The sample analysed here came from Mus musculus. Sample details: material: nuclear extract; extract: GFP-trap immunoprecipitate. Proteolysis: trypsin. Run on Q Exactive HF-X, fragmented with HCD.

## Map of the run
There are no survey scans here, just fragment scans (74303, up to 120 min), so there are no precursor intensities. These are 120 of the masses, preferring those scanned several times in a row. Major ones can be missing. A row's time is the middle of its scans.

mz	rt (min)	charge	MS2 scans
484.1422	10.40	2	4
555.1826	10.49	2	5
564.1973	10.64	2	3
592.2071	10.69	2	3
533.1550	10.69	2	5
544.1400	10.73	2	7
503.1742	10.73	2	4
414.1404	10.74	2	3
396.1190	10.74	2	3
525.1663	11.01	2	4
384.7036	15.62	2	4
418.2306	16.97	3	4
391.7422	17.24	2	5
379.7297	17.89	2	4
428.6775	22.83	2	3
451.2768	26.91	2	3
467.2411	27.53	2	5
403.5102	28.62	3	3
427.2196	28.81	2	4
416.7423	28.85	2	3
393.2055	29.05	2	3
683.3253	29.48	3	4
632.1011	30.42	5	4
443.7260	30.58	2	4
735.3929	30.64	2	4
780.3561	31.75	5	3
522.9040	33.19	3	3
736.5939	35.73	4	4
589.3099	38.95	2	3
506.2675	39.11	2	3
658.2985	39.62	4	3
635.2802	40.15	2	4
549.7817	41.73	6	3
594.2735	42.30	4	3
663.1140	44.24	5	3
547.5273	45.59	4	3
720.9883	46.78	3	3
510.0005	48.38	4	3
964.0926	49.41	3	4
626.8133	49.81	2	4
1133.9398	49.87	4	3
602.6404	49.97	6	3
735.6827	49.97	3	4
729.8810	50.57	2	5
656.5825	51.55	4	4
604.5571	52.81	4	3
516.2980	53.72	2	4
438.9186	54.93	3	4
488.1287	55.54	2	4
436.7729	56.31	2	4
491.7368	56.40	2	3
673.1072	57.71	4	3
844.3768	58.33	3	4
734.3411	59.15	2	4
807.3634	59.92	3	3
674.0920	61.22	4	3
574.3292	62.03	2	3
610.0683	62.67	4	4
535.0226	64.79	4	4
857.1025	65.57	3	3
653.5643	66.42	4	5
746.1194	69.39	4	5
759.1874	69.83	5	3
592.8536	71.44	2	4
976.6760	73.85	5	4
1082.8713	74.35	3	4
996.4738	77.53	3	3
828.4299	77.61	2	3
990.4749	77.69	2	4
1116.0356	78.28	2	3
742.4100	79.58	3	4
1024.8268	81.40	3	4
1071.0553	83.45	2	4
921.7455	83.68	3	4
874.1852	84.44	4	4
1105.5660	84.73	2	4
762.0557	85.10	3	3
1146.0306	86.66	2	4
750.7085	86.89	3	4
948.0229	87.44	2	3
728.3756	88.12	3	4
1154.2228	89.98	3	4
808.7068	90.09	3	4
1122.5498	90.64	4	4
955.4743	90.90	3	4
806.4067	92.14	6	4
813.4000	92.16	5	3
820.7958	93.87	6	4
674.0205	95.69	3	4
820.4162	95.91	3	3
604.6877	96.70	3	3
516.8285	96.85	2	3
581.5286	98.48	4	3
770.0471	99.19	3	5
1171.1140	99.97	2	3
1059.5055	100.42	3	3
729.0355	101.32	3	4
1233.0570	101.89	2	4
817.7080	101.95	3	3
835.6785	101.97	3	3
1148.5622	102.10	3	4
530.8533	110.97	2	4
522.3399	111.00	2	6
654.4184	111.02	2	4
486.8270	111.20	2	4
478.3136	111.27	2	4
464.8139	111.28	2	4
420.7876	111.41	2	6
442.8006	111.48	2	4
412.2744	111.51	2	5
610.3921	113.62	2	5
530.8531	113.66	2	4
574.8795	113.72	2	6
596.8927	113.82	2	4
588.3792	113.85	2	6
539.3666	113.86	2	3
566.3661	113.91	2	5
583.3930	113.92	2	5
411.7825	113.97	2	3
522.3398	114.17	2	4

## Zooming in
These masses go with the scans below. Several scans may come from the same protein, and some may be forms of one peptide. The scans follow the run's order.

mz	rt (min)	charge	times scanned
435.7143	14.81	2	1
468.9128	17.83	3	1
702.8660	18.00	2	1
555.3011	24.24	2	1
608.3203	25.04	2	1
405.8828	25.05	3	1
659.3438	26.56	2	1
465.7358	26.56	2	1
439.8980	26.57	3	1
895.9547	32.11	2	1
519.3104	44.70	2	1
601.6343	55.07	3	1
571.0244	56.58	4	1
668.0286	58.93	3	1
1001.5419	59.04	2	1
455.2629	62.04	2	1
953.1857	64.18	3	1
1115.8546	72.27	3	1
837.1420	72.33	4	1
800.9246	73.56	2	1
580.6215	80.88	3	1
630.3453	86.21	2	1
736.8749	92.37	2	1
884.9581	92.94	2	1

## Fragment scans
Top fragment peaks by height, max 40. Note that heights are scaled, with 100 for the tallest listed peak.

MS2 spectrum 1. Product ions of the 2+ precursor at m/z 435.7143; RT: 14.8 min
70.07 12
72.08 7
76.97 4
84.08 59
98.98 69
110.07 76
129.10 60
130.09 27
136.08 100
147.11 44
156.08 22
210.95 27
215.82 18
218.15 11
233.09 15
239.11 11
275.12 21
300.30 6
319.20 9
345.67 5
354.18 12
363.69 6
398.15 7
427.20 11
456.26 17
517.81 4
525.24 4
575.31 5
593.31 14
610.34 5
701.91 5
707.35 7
Shortlist:
* YNHHTAK - 99%
Fragment annotation:
70.07 12 none
72.08 7 none
76.97 4 none
84.08 59 immonium K-NH3
98.98 69 none
110.07 76 immonium H
129.10 60 y(1)-H2O
130.09 27 y(1)-NH3
136.08 100 immonium Y
147.11 44 y(1)
156.08 22 none
210.95 27 none
215.82 18 none
218.15 11 y(2)
233.09 15 none
239.11 11 int. HT
275.12 21 int. HH
300.30 6 none
319.20 9 y(3)
345.67 5 y(6)-NH3++
354.18 12 y(6)++
363.69 6 none
398.15 7 b(3)-NH3
427.20 11 precursor-NH3++
456.26 17 y(4)
517.81 4 none
525.24 4 none
575.31 5 y(5)-H2O
593.31 14 y(5)
610.34 5 none
701.91 5 none
707.35 7 none

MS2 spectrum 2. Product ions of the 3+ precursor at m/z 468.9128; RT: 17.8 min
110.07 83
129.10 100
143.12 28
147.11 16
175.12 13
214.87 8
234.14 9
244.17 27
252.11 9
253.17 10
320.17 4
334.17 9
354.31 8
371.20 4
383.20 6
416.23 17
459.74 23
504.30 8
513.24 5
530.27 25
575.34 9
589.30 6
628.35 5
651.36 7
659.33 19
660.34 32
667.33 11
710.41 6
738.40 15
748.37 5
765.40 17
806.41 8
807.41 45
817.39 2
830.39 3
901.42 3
Shortlist:
* LRPHAYHNGPSR - 99%
Fragment annotation:
110.07 83 immonium H
129.10 100 none
143.12 28 none
147.11 16 none
175.12 13 y(1)
214.87 8 none
234.14 9 none
244.17 27 none
252.11 9 none
253.17 10 b(2)-NH3
320.17 4 none
334.17 9 y(6)++
354.31 8 none
371.20 4 none
383.20 6 none
416.23 17 y(4)
459.74 23 none
504.30 8 b(4)
513.24 5 y(5)-NH3
530.27 25 y(5)
575.34 9 b(5)
589.30 6 none
628.35 5 none
651.36 7 none
659.33 19 none
660.34 32 none
667.33 11 y(6)
710.41 6 a(6)
738.40 15 b(6)
748.37 5 none
765.40 17 none
806.41 8 none
807.41 45 none
817.39 2 none
830.39 3 y(7)
901.42 3 y(8)

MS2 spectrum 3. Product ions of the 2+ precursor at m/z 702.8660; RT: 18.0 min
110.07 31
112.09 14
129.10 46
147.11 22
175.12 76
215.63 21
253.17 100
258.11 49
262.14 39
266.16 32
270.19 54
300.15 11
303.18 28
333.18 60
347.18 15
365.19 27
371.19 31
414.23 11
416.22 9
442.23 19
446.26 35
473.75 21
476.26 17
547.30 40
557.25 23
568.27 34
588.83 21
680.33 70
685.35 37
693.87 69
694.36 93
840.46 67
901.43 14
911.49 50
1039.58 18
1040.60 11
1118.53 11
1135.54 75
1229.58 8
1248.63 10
Same neutral mass as scan 2, in a different charge state and at about the same time. Recurring here: scan 2's y(1), y(4) and y(8).
Shortlist:
* LRPHAYHNGPSR - 90%
Fragment annotation:
110.07 31 immonium H
112.09 14 immonium R-NH3
129.10 46 none
147.11 22 none
175.12 76 y(1)
215.63 21 none
253.17 100 b(2)-NH3
258.11 49 none
262.14 39 none
266.16 32 none
270.19 54 b(2)
300.15 11 none
303.18 28 none
333.18 60 none
347.18 15 none
365.19 27 none
371.19 31 none
414.23 11 none
416.22 9 y(4)
442.23 19 none
446.26 35 none
473.75 21 none
476.26 17 none
547.30 40 none
557.25 23 none
568.27 34 y(10)++
588.83 21 none
680.33 70 none
685.35 37 none
693.87 69 none
694.36 93 precursor-NH3++
840.46 67 none
901.43 14 y(8)
911.49 50 none
1039.58 18 none
1040.60 11 none
1118.53 11 none
1135.54 75 y(10)
1229.58 8 none
1248.63 10 none

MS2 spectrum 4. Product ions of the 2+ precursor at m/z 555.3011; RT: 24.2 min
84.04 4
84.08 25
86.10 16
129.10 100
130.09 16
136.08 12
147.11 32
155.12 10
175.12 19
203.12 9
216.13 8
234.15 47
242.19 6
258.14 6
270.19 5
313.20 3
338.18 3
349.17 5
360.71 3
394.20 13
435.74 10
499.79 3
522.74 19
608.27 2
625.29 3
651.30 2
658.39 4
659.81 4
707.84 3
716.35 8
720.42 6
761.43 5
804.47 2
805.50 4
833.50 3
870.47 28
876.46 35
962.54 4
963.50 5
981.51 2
Shortlist:
* VGRVSVYDSK - 90%
Fragment annotation:
84.04 4 none
84.08 25 immonium K-NH3
86.10 16 none
129.10 100 a(2)
130.09 16 y(1)-NH3
136.08 12 immonium Y
147.11 32 y(1)
155.12 10 none
175.12 19 none
203.12 9 none
216.13 8 y(2)-H2O
234.15 47 y(2)
242.19 6 none
258.14 6 none
270.19 5 none
313.20 3 b(3)
338.18 3 none
349.17 5 y(3)
360.71 3 none
394.20 13 none
435.74 10 none
499.79 3 none
522.74 19 none
608.27 2 none
625.29 3 none
651.30 2 none
658.39 4 none
659.81 4 none
707.84 3 none
716.35 8 none
720.42 6 none
761.43 5 b(7)
804.47 2 none
805.50 4 none
833.50 3 none
870.47 28 none
876.46 35 b(8)
962.54 4 none
963.50 5 b(9)
981.51 2 none

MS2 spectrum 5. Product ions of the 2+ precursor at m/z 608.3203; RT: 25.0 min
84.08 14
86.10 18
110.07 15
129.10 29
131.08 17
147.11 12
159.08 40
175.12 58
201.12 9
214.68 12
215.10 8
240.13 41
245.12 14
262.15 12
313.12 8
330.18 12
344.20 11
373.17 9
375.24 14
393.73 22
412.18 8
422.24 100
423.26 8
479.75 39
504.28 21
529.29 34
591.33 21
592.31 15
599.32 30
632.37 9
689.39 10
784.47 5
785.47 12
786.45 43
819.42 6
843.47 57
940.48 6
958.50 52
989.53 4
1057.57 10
Shortlist:
* GTVDGPGKELSR - 99%
Fragment annotation:
84.08 14 immonium K-NH3
86.10 18 immonium L/I
110.07 15 none
129.10 29 none
131.08 17 a(2)
147.11 12 none
159.08 40 b(2)
175.12 58 y(1)
201.12 9 int. TV
214.68 12 none
215.10 8 int. VD
240.13 41 b(3)-H2O
245.12 14 y(2)-NH3
262.15 12 y(2)
313.12 8 none
330.18 12 none
344.20 11 none
373.17 9 b(4)
375.24 14 y(3)
393.73 22 y(7)++
412.18 8 b(5)-H2O
422.24 100 y(8)++
423.26 8 none
479.75 39 y(9)++
504.28 21 y(4)
529.29 34 y(10)++
591.33 21 none
592.31 15 none
599.32 30 precursor-H2O++
632.37 9 y(5)
689.39 10 y(6)
784.47 5 none
785.47 12 none
786.45 43 y(7)
819.42 6 none
843.47 57 y(8)
940.48 6 y(9)-H2O
958.50 52 y(9)
989.53 4 none
1057.57 10 y(10)

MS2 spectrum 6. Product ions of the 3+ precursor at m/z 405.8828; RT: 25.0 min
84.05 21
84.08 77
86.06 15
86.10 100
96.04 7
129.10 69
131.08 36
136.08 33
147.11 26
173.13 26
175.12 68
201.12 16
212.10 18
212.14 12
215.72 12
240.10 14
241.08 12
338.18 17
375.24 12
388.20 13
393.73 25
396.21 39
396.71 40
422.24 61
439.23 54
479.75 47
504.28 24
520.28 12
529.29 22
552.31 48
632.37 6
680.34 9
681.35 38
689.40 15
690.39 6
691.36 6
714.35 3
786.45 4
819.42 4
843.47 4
Same neutral mass as scan 5, at another charge and at about the same time. Shared peaks include scan 5's y(5), y(6), y(7), y(7)++, y(8), y(8)++, y(9)++ and y(10)++.
Shortlist:
* GTVDGPGKELSR - 99%
Fragment annotation:
84.05 21 immonium E-H2O
84.08 77 immonium K-NH3
86.06 15 none
86.10 100 immonium L/I
96.04 7 none
129.10 69 none
131.08 36 a(2)
136.08 33 none
147.11 26 none
173.13 26 int. TV-CO
175.12 68 y(1)
201.12 16 int. TV
212.10 18 int. GPG
212.14 12 none
215.72 12 none
240.10 14 none
241.08 12 none
338.18 17 none
375.24 12 y(3)
388.20 13 none
393.73 25 y(7)++
396.21 39 none
396.71 40 none
422.24 61 y(8)++
439.23 54 none
479.75 47 y(9)++
504.28 24 y(4)
520.28 12 y(10)-H2O++
529.29 22 y(10)++
552.31 48 none
632.37 6 y(5)
680.34 9 none
681.35 38 none
689.40 15 y(6)
690.39 6 none
691.36 6 none
714.35 3 none
786.45 4 y(7)
819.42 4 none
843.47 4 y(8)

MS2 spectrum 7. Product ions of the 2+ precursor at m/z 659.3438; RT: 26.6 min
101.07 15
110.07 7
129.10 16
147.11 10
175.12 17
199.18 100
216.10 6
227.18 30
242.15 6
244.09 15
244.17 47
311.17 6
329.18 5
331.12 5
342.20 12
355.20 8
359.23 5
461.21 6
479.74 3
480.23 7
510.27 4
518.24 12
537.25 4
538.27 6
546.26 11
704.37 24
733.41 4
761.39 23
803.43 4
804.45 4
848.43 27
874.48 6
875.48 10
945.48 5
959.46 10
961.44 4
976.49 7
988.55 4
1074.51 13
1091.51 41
Shortlist:
* LIDQSGPPHEPK - 99%
Fragment annotation:
101.07 15 immonium Q
110.07 7 immonium H
129.10 16 y(1)-H2O
147.11 10 y(1)
175.12 17 none
199.18 100 a(2)
216.10 6 int. QS
227.18 30 b(2)
242.15 6 none
244.09 15 int. DQ
244.17 47 y(2)
311.17 6 none
329.18 5 none
331.12 5 int. DQS
342.20 12 b(3)
355.20 8 y(3)-H2O
359.23 5 none
461.21 6 int. PPHE
479.74 3 y(9)-H2O++
480.23 7 y(9)-NH3++
510.27 4 y(4)
518.24 12 none
537.25 4 y(10)-H2O++
538.27 6 none
546.26 11 y(10)++
704.37 24 y(6)
733.41 4 none
761.39 23 y(7)
803.43 4 none
804.45 4 none
848.43 27 y(8)
874.48 6 none
875.48 10 none
945.48 5 b(9)
959.46 10 y(9)-NH3
961.44 4 none
976.49 7 y(9)
988.55 4 none
1074.51 13 b(10)
1091.51 41 y(10)

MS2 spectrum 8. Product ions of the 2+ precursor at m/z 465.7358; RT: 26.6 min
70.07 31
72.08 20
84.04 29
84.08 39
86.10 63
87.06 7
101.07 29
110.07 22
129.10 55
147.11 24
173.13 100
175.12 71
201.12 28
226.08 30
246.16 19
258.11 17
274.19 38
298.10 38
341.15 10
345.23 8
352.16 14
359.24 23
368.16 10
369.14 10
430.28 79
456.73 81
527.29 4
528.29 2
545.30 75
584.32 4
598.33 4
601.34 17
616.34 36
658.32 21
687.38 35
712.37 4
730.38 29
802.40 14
Shortlist:
* QDAADAALR - 99%
Fragment annotation:
70.07 31 none
72.08 20 none
84.04 29 immonium Q-NH3
84.08 39 none
86.10 63 immonium L/I
87.06 7 none
101.07 29 a(1)
110.07 22 none
129.10 55 none
147.11 24 none
173.13 100 none
175.12 71 y(1)
201.12 28 none
226.08 30 b(2)-H2O
246.16 19 none
258.11 17 int. DAA
274.19 38 none
298.10 38 b(3)-NH3
341.15 10 none
345.23 8 none
352.16 14 none
359.24 23 y(3)
368.16 10 b(4)-H2O
369.14 10 b(4)-NH3
430.28 79 y(4)
456.73 81 precursor-H2O++
527.29 4 y(5)-H2O
528.29 2 none
545.30 75 y(5)
584.32 4 none
598.33 4 y(6)-H2O
601.34 17 none
616.34 36 y(6)
658.32 21 none
687.38 35 y(7)
712.37 4 none
730.38 29 none
802.40 14 y(8)

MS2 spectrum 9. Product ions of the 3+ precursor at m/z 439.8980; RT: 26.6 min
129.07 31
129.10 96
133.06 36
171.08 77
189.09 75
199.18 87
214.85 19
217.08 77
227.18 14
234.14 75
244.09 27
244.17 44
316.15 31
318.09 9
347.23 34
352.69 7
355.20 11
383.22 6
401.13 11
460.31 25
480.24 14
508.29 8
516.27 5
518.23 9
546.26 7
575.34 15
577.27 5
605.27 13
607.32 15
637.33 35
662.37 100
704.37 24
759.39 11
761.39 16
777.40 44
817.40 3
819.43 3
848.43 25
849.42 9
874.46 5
The same neutral mass as scan 7, at another charge and at about the same time. Shared peaks include that scan's b(2), y(2), y(6), y(7), y(8) and y(10)++.
Shortlist:
* LIDQSGPPHEPK - 99%
Fragment annotation:
129.07 31 none
129.10 96 y(1)-H2O
133.06 36 none
171.08 77 none
189.09 75 none
199.18 87 a(2)
214.85 19 none
217.08 77 none
227.18 14 b(2)
234.14 75 none
244.09 27 none
244.17 44 y(2)
316.15 31 none
318.09 9 none
347.23 34 none
352.69 7 y(6)++
355.20 11 y(3)-H2O
383.22 6 none
401.13 11 none
460.31 25 none
480.24 14 y(9)-NH3++
508.29 8 none
516.27 5 none
518.23 9 none
546.26 7 y(10)++
575.34 15 none
577.27 5 none
605.27 13 none
607.32 15 y(5)
637.33 35 none
662.37 100 none
704.37 24 y(6)
759.39 11 none
761.39 16 y(7)
777.40 44 none
817.40 3 none
819.43 3 none
848.43 25 y(8)
849.42 9 none
874.46 5 none

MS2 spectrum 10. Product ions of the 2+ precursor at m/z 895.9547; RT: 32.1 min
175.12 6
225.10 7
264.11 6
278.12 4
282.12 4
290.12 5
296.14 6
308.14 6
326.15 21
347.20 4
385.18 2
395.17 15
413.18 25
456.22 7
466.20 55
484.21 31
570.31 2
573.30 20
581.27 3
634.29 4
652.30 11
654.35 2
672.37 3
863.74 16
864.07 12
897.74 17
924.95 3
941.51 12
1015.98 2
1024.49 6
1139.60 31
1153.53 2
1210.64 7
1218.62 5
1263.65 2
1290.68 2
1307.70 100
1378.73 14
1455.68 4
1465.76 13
Shortlist:
* STHSAPAPTPTAVPEATR - 99%
Fragment annotation:
175.12 6 y(1)
225.10 7 int. HS
264.11 6 none
278.12 4 int. HSA-H2O
282.12 4 none
290.12 5 none
296.14 6 int. HSA
308.14 6 b(3)-H2O
326.15 21 b(3)
347.20 4 y(3)
385.18 2 a(4)
395.17 15 b(4)-H2O
413.18 25 b(4)
456.22 7 a(5)
466.20 55 b(5)-H2O
484.21 31 b(5)
570.31 2 y(11)++
573.30 20 y(5)
581.27 3 b(6)
634.29 4 b(7)-H2O
652.30 11 b(7)
654.35 2 y(13)++
672.37 3 y(6)
863.74 16 none
864.07 12 none
897.74 17 none
924.95 3 none
941.51 12 y(9)
1015.98 2 none
1024.49 6 none
1139.60 31 y(11)
1153.53 2 none
1210.64 7 y(12)
1218.62 5 b(13)
1263.65 2 none
1290.68 2 y(13)-NH3
1307.70 100 y(13)
1378.73 14 y(14)
1455.68 4 none
1465.76 13 y(15)

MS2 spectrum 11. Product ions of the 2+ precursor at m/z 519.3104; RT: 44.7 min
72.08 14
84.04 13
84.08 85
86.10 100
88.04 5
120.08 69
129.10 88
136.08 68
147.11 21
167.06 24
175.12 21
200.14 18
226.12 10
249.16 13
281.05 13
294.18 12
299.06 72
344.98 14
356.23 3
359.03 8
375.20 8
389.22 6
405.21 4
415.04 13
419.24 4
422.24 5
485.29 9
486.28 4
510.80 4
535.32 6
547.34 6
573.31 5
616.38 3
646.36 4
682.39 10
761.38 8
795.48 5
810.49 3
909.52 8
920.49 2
Shortlist:
* KNIFLQFK - 99%
Fragment annotation:
72.08 14 none
84.04 13 immonium Q-NH3
84.08 85 immonium K-NH3
86.10 100 immonium L/I
88.04 5 none
120.08 69 immonium F
129.10 88 y(1)-H2O
136.08 68 none
147.11 21 y(1)
167.06 24 none
175.12 21 none
200.14 18 none
226.12 10 b(2)-NH3
249.16 13 none
281.05 13 none
294.18 12 y(2)
299.06 72 none
344.98 14 none
356.23 3 b(3)
359.03 8 none
375.20 8 int. NIF
389.22 6 int. FLQ
405.21 4 y(3)-NH3
415.04 13 none
419.24 4 none
422.24 5 y(3)
485.29 9 b(4)-H2O
486.28 4 none
510.80 4 precursor-NH3++
535.32 6 y(4)
547.34 6 none
573.31 5 none
616.38 3 b(5)
646.36 4 none
682.39 10 y(5)
761.38 8 none
795.48 5 y(6)
810.49 3 none
909.52 8 y(7)
920.49 2 none

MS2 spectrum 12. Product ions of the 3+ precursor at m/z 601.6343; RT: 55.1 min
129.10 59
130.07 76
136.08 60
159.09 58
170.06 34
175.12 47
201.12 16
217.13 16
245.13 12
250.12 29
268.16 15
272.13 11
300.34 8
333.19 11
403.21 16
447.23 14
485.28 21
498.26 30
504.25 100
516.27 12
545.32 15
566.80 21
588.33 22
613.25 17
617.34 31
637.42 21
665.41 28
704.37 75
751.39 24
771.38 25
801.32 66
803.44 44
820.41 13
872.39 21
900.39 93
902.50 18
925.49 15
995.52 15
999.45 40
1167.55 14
Shortlist:
* RDPEDMGVVVSLGTGNR at M+1 - 99%
Fragment annotation:
129.10 59 none
130.07 76 none
136.08 60 none
159.09 58 none
170.06 34 none
175.12 47 y(1)
201.12 16 int. SL
217.13 16 none
245.13 12 none
250.12 29 none
268.16 15 none
272.13 11 b(2)
300.34 8 none
333.19 11 none
403.21 16 none
447.23 14 y(4)
485.28 21 none
498.26 30 none
504.25 100 y(5)
516.27 12 none
545.32 15 none
566.80 21 none
588.33 22 none
613.25 17 b(5)
617.34 31 y(6)
637.42 21 none
665.41 28 none
704.37 75 y(7)
751.39 24 none
771.38 25 none
801.32 66 b(7)
803.44 44 y(8)
820.41 13 none
872.39 21 a(8)
900.39 93 b(8)
902.50 18 y(9)
925.49 15 none
995.52 15 none
999.45 40 b(9)
1167.55 14 b(11)-H2O

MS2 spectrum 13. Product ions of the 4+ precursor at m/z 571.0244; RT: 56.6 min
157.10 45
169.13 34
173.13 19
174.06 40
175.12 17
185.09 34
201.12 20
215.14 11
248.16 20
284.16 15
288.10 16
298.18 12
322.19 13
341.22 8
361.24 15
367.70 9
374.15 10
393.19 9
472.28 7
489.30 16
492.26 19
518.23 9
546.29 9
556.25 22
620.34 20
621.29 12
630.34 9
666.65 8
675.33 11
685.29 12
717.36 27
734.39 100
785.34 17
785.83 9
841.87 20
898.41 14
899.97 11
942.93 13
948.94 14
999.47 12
Shortlist:
* SPVTTLLECM(+15.99)HKLGNSCEFR - 90%
Fragment annotation:
157.10 45 a(2)
169.13 34 none
173.13 19 none
174.06 40 none
175.12 17 y(1)
185.09 34 b(2)
201.12 20 none
215.14 11 none
248.16 20 none
284.16 15 b(3)
288.10 16 none
298.18 12 int. PVT
322.19 13 y(2)
341.22 8 none
361.24 15 none
367.70 9 none
374.15 10 none
393.19 9 none
472.28 7 none
489.30 16 none
492.26 19 none
518.23 9 none
546.29 9 none
556.25 22 none
620.34 20 none
621.29 12 none
630.34 9 none
666.65 8 y(17)+++
675.33 11 none
685.29 12 none
717.36 27 none
734.39 100 none
785.34 17 y(13)++
785.83 9 none
841.87 20 y(14)++
898.41 14 y(15)++
899.97 11 none
942.93 13 none
948.94 14 y(16)++
999.47 12 y(17)++

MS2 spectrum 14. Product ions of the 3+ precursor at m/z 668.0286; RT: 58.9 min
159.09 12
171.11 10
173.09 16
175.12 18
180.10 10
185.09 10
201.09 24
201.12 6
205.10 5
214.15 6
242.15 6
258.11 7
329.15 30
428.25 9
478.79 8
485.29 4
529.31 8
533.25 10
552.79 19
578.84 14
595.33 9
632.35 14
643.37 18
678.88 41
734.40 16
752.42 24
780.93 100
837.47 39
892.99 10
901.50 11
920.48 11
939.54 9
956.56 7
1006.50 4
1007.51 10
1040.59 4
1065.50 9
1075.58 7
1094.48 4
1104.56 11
Shortlist:
* AEQLGFAEVTPVTGASLRR - 99%
Fragment annotation:
159.09 12 none
171.11 10 int. LG
173.09 16 a(2)
175.12 18 y(1)
180.10 10 none
185.09 10 none
201.09 24 b(2)
201.12 6 int. VT
205.10 5 int. GF
214.15 6 int. QL-CO
242.15 6 int. QL
258.11 7 int. EQ
329.15 30 b(3)
428.25 9 none
478.79 8 y(9)++
485.29 4 none
529.31 8 y(10)++
533.25 10 none
552.79 19 none
578.84 14 y(11)++
595.33 9 none
632.35 14 none
643.37 18 y(12)++
678.88 41 y(13)++
734.40 16 none
752.42 24 y(14)++
780.93 100 y(15)++
837.47 39 y(16)++
892.99 10 y(17)-NH3++
901.50 11 y(17)++
920.48 11 none
939.54 9 y(9)-NH3
956.56 7 y(9)
1006.50 4 none
1007.51 10 none
1040.59 4 y(10)-NH3
1065.50 9 none
1075.58 7 none
1094.48 4 none
1104.56 11 none

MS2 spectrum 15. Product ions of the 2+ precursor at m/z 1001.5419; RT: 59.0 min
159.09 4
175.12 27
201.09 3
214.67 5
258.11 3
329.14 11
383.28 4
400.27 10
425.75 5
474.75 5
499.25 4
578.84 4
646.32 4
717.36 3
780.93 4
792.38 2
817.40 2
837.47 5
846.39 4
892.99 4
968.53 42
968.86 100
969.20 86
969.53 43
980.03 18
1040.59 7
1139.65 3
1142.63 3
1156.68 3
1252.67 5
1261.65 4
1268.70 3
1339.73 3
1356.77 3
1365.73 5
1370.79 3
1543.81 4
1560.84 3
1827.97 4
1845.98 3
Same neutral mass as scan 14, in a different charge state and at about the same time. The peaks in common include scan 14's b(2), b(3), y(1), y(11)++, y(15)++ and y(16)++.
Shortlist:
* AEQLGFAEVTPVTGASLRR - 90%
Fragment annotation:
159.09 4 none
175.12 27 y(1)
201.09 3 b(2)
214.67 5 none
258.11 3 none
329.14 11 b(3)
383.28 4 none
400.27 10 none
425.75 5 none
474.75 5 none
499.25 4 b(5)
578.84 4 y(11)++
646.32 4 b(6)
717.36 3 b(7)
780.93 4 y(15)++
792.38 2 none
817.40 2 none
837.47 5 y(16)++
846.39 4 b(8)
892.99 4 y(17)-NH3++
968.53 42 none
968.86 100 none
969.20 86 none
969.53 43 none
980.03 18 none
1040.59 7 y(10)-NH3
1139.65 3 y(11)-NH3
1142.63 3 none
1156.68 3 y(11)
1252.67 5 none
1261.65 4 none
1268.70 3 y(12)-NH3
1339.73 3 y(13)-NH3
1356.77 3 y(13)
1365.73 5 none
1370.79 3 none
1543.81 4 y(15)-NH3
1560.84 3 y(15)
1827.97 4 b(18)
1845.98 3 none

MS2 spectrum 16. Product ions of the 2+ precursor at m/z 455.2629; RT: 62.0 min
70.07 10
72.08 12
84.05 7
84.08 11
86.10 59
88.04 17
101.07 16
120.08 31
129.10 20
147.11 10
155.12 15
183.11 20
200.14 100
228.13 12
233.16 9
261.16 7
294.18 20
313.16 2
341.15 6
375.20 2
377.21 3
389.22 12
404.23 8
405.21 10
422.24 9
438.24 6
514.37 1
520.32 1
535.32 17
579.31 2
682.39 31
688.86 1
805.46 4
Relative to scan 11, the neutral mass is about 128.09 Da lighter. Recurring here: that scan's y(1), y(2), y(3), y(4) and y(5). Shifted by that mass: that scan's b(3) to 228.13 (b(2) here).
Shortlist:
* NIFLQFK - 99%
Fragment annotation:
70.07 10 none
72.08 12 none
84.05 7 immonium Q-NH3
84.08 11 immonium K-NH3
86.10 59 immonium L/I
88.04 17 none
101.07 16 immonium Q
120.08 31 immonium F
129.10 20 y(1)-H2O
147.11 10 y(1)
155.12 15 none
183.11 20 none
200.14 100 a(2)
228.13 12 b(2)
233.16 9 int. IF-CO
261.16 7 int. IF
294.18 20 y(2)
313.16 2 none
341.15 6 none
375.20 2 b(3)
377.21 3 none
389.22 12 int. FLQ
404.23 8 y(3)-H2O
405.21 10 y(3)-NH3
422.24 9 y(3)
438.24 6 none
514.37 1 none
520.32 1 none
535.32 17 y(4)
579.31 2 none
682.39 31 y(5)
688.86 1 none
805.46 4 none

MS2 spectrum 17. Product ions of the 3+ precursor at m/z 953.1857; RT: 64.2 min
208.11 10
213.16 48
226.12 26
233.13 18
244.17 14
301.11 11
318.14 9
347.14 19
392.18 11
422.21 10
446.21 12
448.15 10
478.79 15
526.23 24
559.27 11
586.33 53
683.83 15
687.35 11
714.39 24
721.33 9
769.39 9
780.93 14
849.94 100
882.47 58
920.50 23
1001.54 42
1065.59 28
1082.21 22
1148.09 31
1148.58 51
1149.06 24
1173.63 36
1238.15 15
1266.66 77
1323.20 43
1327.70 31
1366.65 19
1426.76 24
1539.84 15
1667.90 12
Shortlist:
* VLIGESEKAEQLGFAEVTPVTGASLRR - 90%
Fragment annotation:
208.11 10 none
213.16 48 b(2)
226.12 26 none
233.13 18 none
244.17 14 none
301.11 11 none
318.14 9 none
347.14 19 none
392.18 11 none
422.21 10 none
446.21 12 none
448.15 10 none
478.79 15 y(9)++
526.23 24 none
559.27 11 none
586.33 53 none
683.83 15 none
687.35 11 none
714.39 24 none
721.33 9 none
769.39 9 none
780.93 14 y(15)++
849.94 100 none
882.47 58 y(25)+++
920.50 23 none
1001.54 42 y(19)++
1065.59 28 y(20)++
1082.21 22 none
1148.09 31 none
1148.58 51 none
1149.06 24 none
1173.63 36 y(22)++
1238.15 15 y(23)++
1266.66 77 y(24)++
1323.20 43 y(25)++
1327.70 31 none
1366.65 19 none
1426.76 24 none
1539.84 15 none
1667.90 12 none

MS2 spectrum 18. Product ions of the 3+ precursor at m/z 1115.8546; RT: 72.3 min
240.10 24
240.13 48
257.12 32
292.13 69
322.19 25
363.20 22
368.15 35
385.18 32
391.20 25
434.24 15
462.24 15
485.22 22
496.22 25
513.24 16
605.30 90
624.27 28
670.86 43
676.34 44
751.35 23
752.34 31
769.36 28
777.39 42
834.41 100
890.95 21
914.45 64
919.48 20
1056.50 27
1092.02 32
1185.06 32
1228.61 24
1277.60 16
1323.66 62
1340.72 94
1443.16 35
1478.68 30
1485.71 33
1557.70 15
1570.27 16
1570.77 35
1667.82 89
Shortlist:
* AGYVASENGQWATDDIPDNLNSIHTAPGEFR - 99%
Fragment annotation:
240.10 24 none
240.13 48 none
257.12 32 none
292.13 69 b(3)
322.19 25 y(2)
363.20 22 a(4)
368.15 35 none
385.18 32 none
391.20 25 b(4)
434.24 15 none
462.24 15 b(5)
485.22 22 none
496.22 25 none
513.24 16 none
605.30 90 y(5)
624.27 28 none
670.86 43 none
676.34 44 y(6)
751.35 23 none
752.34 31 none
769.36 28 none
777.39 42 y(7)
834.41 100 y(15)++
890.95 21 y(16)++
914.45 64 y(8)
919.48 20 none
1056.50 27 y(19)++
1092.02 32 y(20)++
1185.06 32 y(21)++
1228.61 24 y(11)
1277.60 16 y(23)++
1323.66 62 none
1340.72 94 none
1443.16 35 none
1478.68 30 none
1485.71 33 none
1557.70 15 none
1570.27 16 none
1570.77 35 y(14)
1667.82 89 y(15)

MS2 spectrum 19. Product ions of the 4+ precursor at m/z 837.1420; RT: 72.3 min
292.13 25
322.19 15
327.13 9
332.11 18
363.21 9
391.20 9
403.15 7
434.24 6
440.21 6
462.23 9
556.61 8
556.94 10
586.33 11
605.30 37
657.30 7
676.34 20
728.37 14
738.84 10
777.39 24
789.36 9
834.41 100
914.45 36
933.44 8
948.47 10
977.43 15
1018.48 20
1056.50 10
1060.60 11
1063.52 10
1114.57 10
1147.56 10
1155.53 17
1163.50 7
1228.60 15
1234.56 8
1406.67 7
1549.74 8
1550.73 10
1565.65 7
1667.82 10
Same neutral mass as scan 18, in a different charge state and at about the same time. The peaks in common include that scan's y(5), y(6), y(7), y(8), y(11), y(15), y(15)++ and y(19)++.
Shortlist:
* AGYVASENGQWATDDIPDNLNSIHTAPGEFR - 99%
Fragment annotation:
292.13 25 b(3)
322.19 15 y(2)
327.13 9 int. PDN
332.11 18 int. TDD
363.21 9 none
391.20 9 b(4)
403.15 7 int. ATDD
434.24 6 a(5)
440.21 6 int. IPDN
462.23 9 b(5)
556.61 8 y(15)+++
556.94 10 y(15)+++ 13C
586.33 11 none
605.30 37 y(5)
657.30 7 none
676.34 20 y(6)
728.37 14 y(13)++
738.84 10 none
777.39 24 y(7)
789.36 9 none
834.41 100 y(15)++
914.45 36 y(8)
933.44 8 none
948.47 10 y(17)++
977.43 15 b(10)
1018.48 20 none
1056.50 10 y(19)++
1060.60 11 none
1063.52 10 none
1114.57 10 y(10)
1147.56 10 none
1155.53 17 none
1163.50 7 b(11)
1228.60 15 y(11)
1234.56 8 none
1406.67 7 none
1549.74 8 none
1550.73 10 none
1565.65 7 b(15)
1667.82 10 y(15)

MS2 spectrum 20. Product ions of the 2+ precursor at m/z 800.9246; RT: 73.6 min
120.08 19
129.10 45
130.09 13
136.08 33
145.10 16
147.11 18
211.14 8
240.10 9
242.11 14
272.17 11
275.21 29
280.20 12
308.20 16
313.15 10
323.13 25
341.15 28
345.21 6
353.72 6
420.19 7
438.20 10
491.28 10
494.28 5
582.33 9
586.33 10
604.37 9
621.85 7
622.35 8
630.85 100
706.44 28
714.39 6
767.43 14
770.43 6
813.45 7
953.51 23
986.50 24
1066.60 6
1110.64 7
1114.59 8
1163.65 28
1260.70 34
Shortlist:
* (-17.03)-QGATPPIWYLTDKK - 99%
Fragment annotation:
120.08 19 none
129.10 45 y(1)-H2O
130.09 13 y(1)-NH3
136.08 33 immonium Y
145.10 16 none
147.11 18 y(1)
211.14 8 int. PI
240.10 9 b(3)
242.11 14 none
272.17 11 none
275.21 29 y(2)
280.20 12 none
308.20 16 int. PPI
313.15 10 a(4)
323.13 25 b(4)-H2O
341.15 28 b(4)
345.21 6 none
353.72 6 none
420.19 7 b(5)-H2O
438.20 10 b(5)
491.28 10 y(4)
494.28 5 none
582.33 9 y(9)++
586.33 10 none
604.37 9 y(5)
621.85 7 y(10)-H2O++
622.35 8 y(10)-H2O++ 13C
630.85 100 y(10)++
706.44 28 none
714.39 6 none
767.43 14 y(6)
770.43 6 int. PPIWYL
813.45 7 none
953.51 23 y(7)
986.50 24 none
1066.60 6 y(8)
1110.64 7 none
1114.59 8 none
1163.65 28 y(9)
1260.70 34 y(10)

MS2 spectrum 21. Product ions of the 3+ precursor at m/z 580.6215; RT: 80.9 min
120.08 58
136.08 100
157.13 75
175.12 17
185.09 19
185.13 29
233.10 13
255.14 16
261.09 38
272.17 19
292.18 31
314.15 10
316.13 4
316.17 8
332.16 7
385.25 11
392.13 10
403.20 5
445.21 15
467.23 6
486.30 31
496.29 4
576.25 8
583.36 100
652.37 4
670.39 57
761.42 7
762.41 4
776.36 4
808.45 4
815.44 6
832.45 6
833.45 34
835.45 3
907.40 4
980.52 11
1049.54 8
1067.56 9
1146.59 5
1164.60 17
Shortlist:
* AIMEMPSFYSPTLPR - 99%
Fragment annotation:
120.08 58 immonium F
136.08 100 immonium Y
157.13 75 a(2)
175.12 17 y(1)
185.09 19 int. PS
185.13 29 b(2)
233.10 13 int. ME-CO
255.14 16 y(2)-NH3
261.09 38 int. ME
272.17 19 y(2)
292.18 31 y(5)++
314.15 10 int. PSF-H2O
316.13 4 int. MPS
316.17 8 b(3)
332.16 7 int. PSF
385.25 11 y(3)
392.13 10 int. MEM
403.20 5 none
445.21 15 b(4)
467.23 6 none
486.30 31 y(4)
496.29 4 none
576.25 8 none
583.36 100 y(5)
652.37 4 y(6)-H2O
670.39 57 y(6)
761.42 7 none
762.41 4 none
776.36 4 none
808.45 4 none
815.44 6 y(7)-H2O
832.45 6 none
833.45 34 y(7)
835.45 3 none
907.40 4 none
980.52 11 y(8)
1049.54 8 y(9)-H2O
1067.56 9 y(9)
1146.59 5 y(10)-H2O
1164.60 17 y(10)

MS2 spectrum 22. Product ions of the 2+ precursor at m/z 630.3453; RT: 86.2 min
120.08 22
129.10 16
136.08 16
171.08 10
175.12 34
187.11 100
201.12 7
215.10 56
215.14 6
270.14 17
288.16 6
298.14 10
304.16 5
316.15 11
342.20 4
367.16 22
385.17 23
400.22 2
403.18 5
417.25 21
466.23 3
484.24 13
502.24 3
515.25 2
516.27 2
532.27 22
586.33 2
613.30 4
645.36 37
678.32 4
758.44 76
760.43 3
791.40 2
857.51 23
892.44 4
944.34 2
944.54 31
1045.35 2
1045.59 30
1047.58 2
Shortlist:
* DVTSVLIDLER - 99%
Fragment annotation:
120.08 22 none
129.10 16 none
136.08 16 none
171.08 10 none
175.12 34 y(1)
187.11 100 a(2)
201.12 7 int. VT
215.10 56 b(2)
215.14 6 none
270.14 17 none
288.16 6 a(3)
298.14 10 b(3)-H2O
304.16 5 y(2)
316.15 11 b(3)
342.20 4 int. LID
367.16 22 none
385.17 23 b(4)-H2O
400.22 2 y(3)-NH3
403.18 5 b(4)
417.25 21 y(3)
466.23 3 none
484.24 13 b(5)-H2O
502.24 3 none
515.25 2 y(4)-NH3
516.27 2 none
532.27 22 y(4)
586.33 2 none
613.30 4 none
645.36 37 y(5)
678.32 4 none
758.44 76 y(6)
760.43 3 none
791.40 2 none
857.51 23 y(7)
892.44 4 none
944.34 2 none
944.54 31 y(8)
1045.35 2 none
1045.59 30 y(9)
1047.58 2 none

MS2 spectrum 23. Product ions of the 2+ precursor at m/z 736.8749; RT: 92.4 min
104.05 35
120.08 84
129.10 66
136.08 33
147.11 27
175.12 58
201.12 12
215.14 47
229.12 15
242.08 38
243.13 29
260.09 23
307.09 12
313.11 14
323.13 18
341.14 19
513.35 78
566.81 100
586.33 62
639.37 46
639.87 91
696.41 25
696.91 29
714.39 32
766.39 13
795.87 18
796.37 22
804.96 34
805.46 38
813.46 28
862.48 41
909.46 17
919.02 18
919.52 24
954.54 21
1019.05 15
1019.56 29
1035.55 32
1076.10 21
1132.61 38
Compared with scan 20, this peptide measures about 128.10 Da lighter. The peaks in common include scan 20's b(4) and y(1). Shifted by that mass, divided by the ion's charge: scan 20's y(9) to 1035.55 (y(8) here), y(10) to 1132.61 (y(9) here), y(10)++ to 566.81 (y(9)++ here).
Shortlist:
* (-17.03)-QGATPPIWYLTDK - 90%
Fragment annotation:
104.05 35 none
120.08 84 none
129.10 66 y(1)-H2O
136.08 33 immonium Y
147.11 27 y(1)
175.12 58 none
201.12 12 none
215.14 47 none
229.12 15 none
242.08 38 none
243.13 29 none
260.09 23 none
307.09 12 none
313.11 14 none
323.13 18 b(4)-H2O
341.14 19 b(4)
513.35 78 none
566.81 100 y(9)++
586.33 62 none
639.37 46 none
639.87 91 none
696.41 25 none
696.91 29 none
714.39 32 none
766.39 13 none
795.87 18 none
796.37 22 none
804.96 34 none
805.46 38 none
813.46 28 none
862.48 41 none
909.46 17 none
919.02 18 none
919.52 24 none
954.54 21 none
1019.05 15 none
1019.56 29 none
1035.55 32 y(8)
1076.10 21 none
1132.61 38 y(9)

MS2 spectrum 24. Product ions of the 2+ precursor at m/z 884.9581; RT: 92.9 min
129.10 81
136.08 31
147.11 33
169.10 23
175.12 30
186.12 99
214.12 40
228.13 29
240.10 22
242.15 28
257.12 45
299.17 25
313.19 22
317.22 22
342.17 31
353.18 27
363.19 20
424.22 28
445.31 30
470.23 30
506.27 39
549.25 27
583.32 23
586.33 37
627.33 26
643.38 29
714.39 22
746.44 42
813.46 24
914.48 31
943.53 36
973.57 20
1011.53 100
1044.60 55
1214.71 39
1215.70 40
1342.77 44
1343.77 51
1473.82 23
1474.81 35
Shortlist:
* (-17.03)-QDAADAALRVLIGESEK - 90%
Fragment annotation:
129.10 81 y(1)-H2O
136.08 31 none
147.11 33 y(1)
169.10 23 none
175.12 30 none
186.12 99 none
214.12 40 none
228.13 29 none
240.10 22 none
242.15 28 none
257.12 45 none
299.17 25 none
313.19 22 none
317.22 22 none
342.17 31 none
353.18 27 none
363.19 20 y(3)
424.22 28 none
445.31 30 none
470.23 30 none
506.27 39 none
549.25 27 y(5)
583.32 23 none
586.33 37 none
627.33 26 none
643.38 29 y(12)++
714.39 22 none
746.44 42 none
813.46 24 none
914.48 31 none
943.53 36 none
973.57 20 none
1011.53 100 none
1044.60 55 none
1214.71 39 y(11)
1215.70 40 y(11) 13C
1342.77 44 none
1343.77 51 none
1473.82 23 none
1474.81 35 none

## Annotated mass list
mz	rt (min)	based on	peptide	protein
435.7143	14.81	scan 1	YNHHTAK	Adar
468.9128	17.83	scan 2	LRPHAYHNGPSR	Adar
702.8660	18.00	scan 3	LRPHAYHNGPSR	Adar
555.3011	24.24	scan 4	VGRVSVYDSK	Adar
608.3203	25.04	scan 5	GTVDGPGKELSR	Adar
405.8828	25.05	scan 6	GTVDGPGKELSR	Adar
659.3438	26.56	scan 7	LIDQSGPPHEPK	Adar
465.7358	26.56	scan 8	QDAADAALR	Adar
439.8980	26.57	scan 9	LIDQSGPPHEPK	Adar
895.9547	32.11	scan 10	STHSAPAPTPTAVPEATR	Adar
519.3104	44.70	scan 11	KNIFLQFK	Adar
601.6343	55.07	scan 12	RDPEDMGVVVSLGTGNR at M+1	Adar
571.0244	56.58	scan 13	SPVTTLLECM(+15.99)HKLGNSCEFR	Adar
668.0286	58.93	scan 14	AEQLGFAEVTPVTGASLRR	Adar
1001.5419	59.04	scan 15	AEQLGFAEVTPVTGASLRR	Adar
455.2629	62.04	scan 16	NIFLQFK	Adar
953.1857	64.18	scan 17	VLIGESEKAEQLGFAEVTPVTGASLRR	Adar
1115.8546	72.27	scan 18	AGYVASENGQWATDDIPDNLNSIHTAPGEFR	Adar
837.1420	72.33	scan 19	AGYVASENGQWATDDIPDNLNSIHTAPGEFR	Adar
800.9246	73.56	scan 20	(-17.03)-QGATPPIWYLTDKK	Adar
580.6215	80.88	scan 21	AIMEMPSFYSPTLPR	Adar
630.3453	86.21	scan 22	DVTSVLIDLER	Adar
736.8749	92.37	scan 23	(-17.03)-QGATPPIWYLTDK	Adar
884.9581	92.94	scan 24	(-17.03)-QDAADAALRVLIGESEK	Adar

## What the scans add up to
- Scans 1, 2, 3, 4, 5, 6, 7, 8, 9, 10, 11, 12, 13, 14, 15, 16, 17, 18, 19, 20, 21, 22, 23 and 24: 19 peptides of Double-stranded RNA-specific adenosine deaminase (Adar, Q99MU3). These scans cover residues 282-292, 299-312, 321-338, 385-442, 567-586, 695-706, 731-766, 825-841, 879-885, 1055-1064, 1093-1104 and 1108-1115 of its 1178 residues.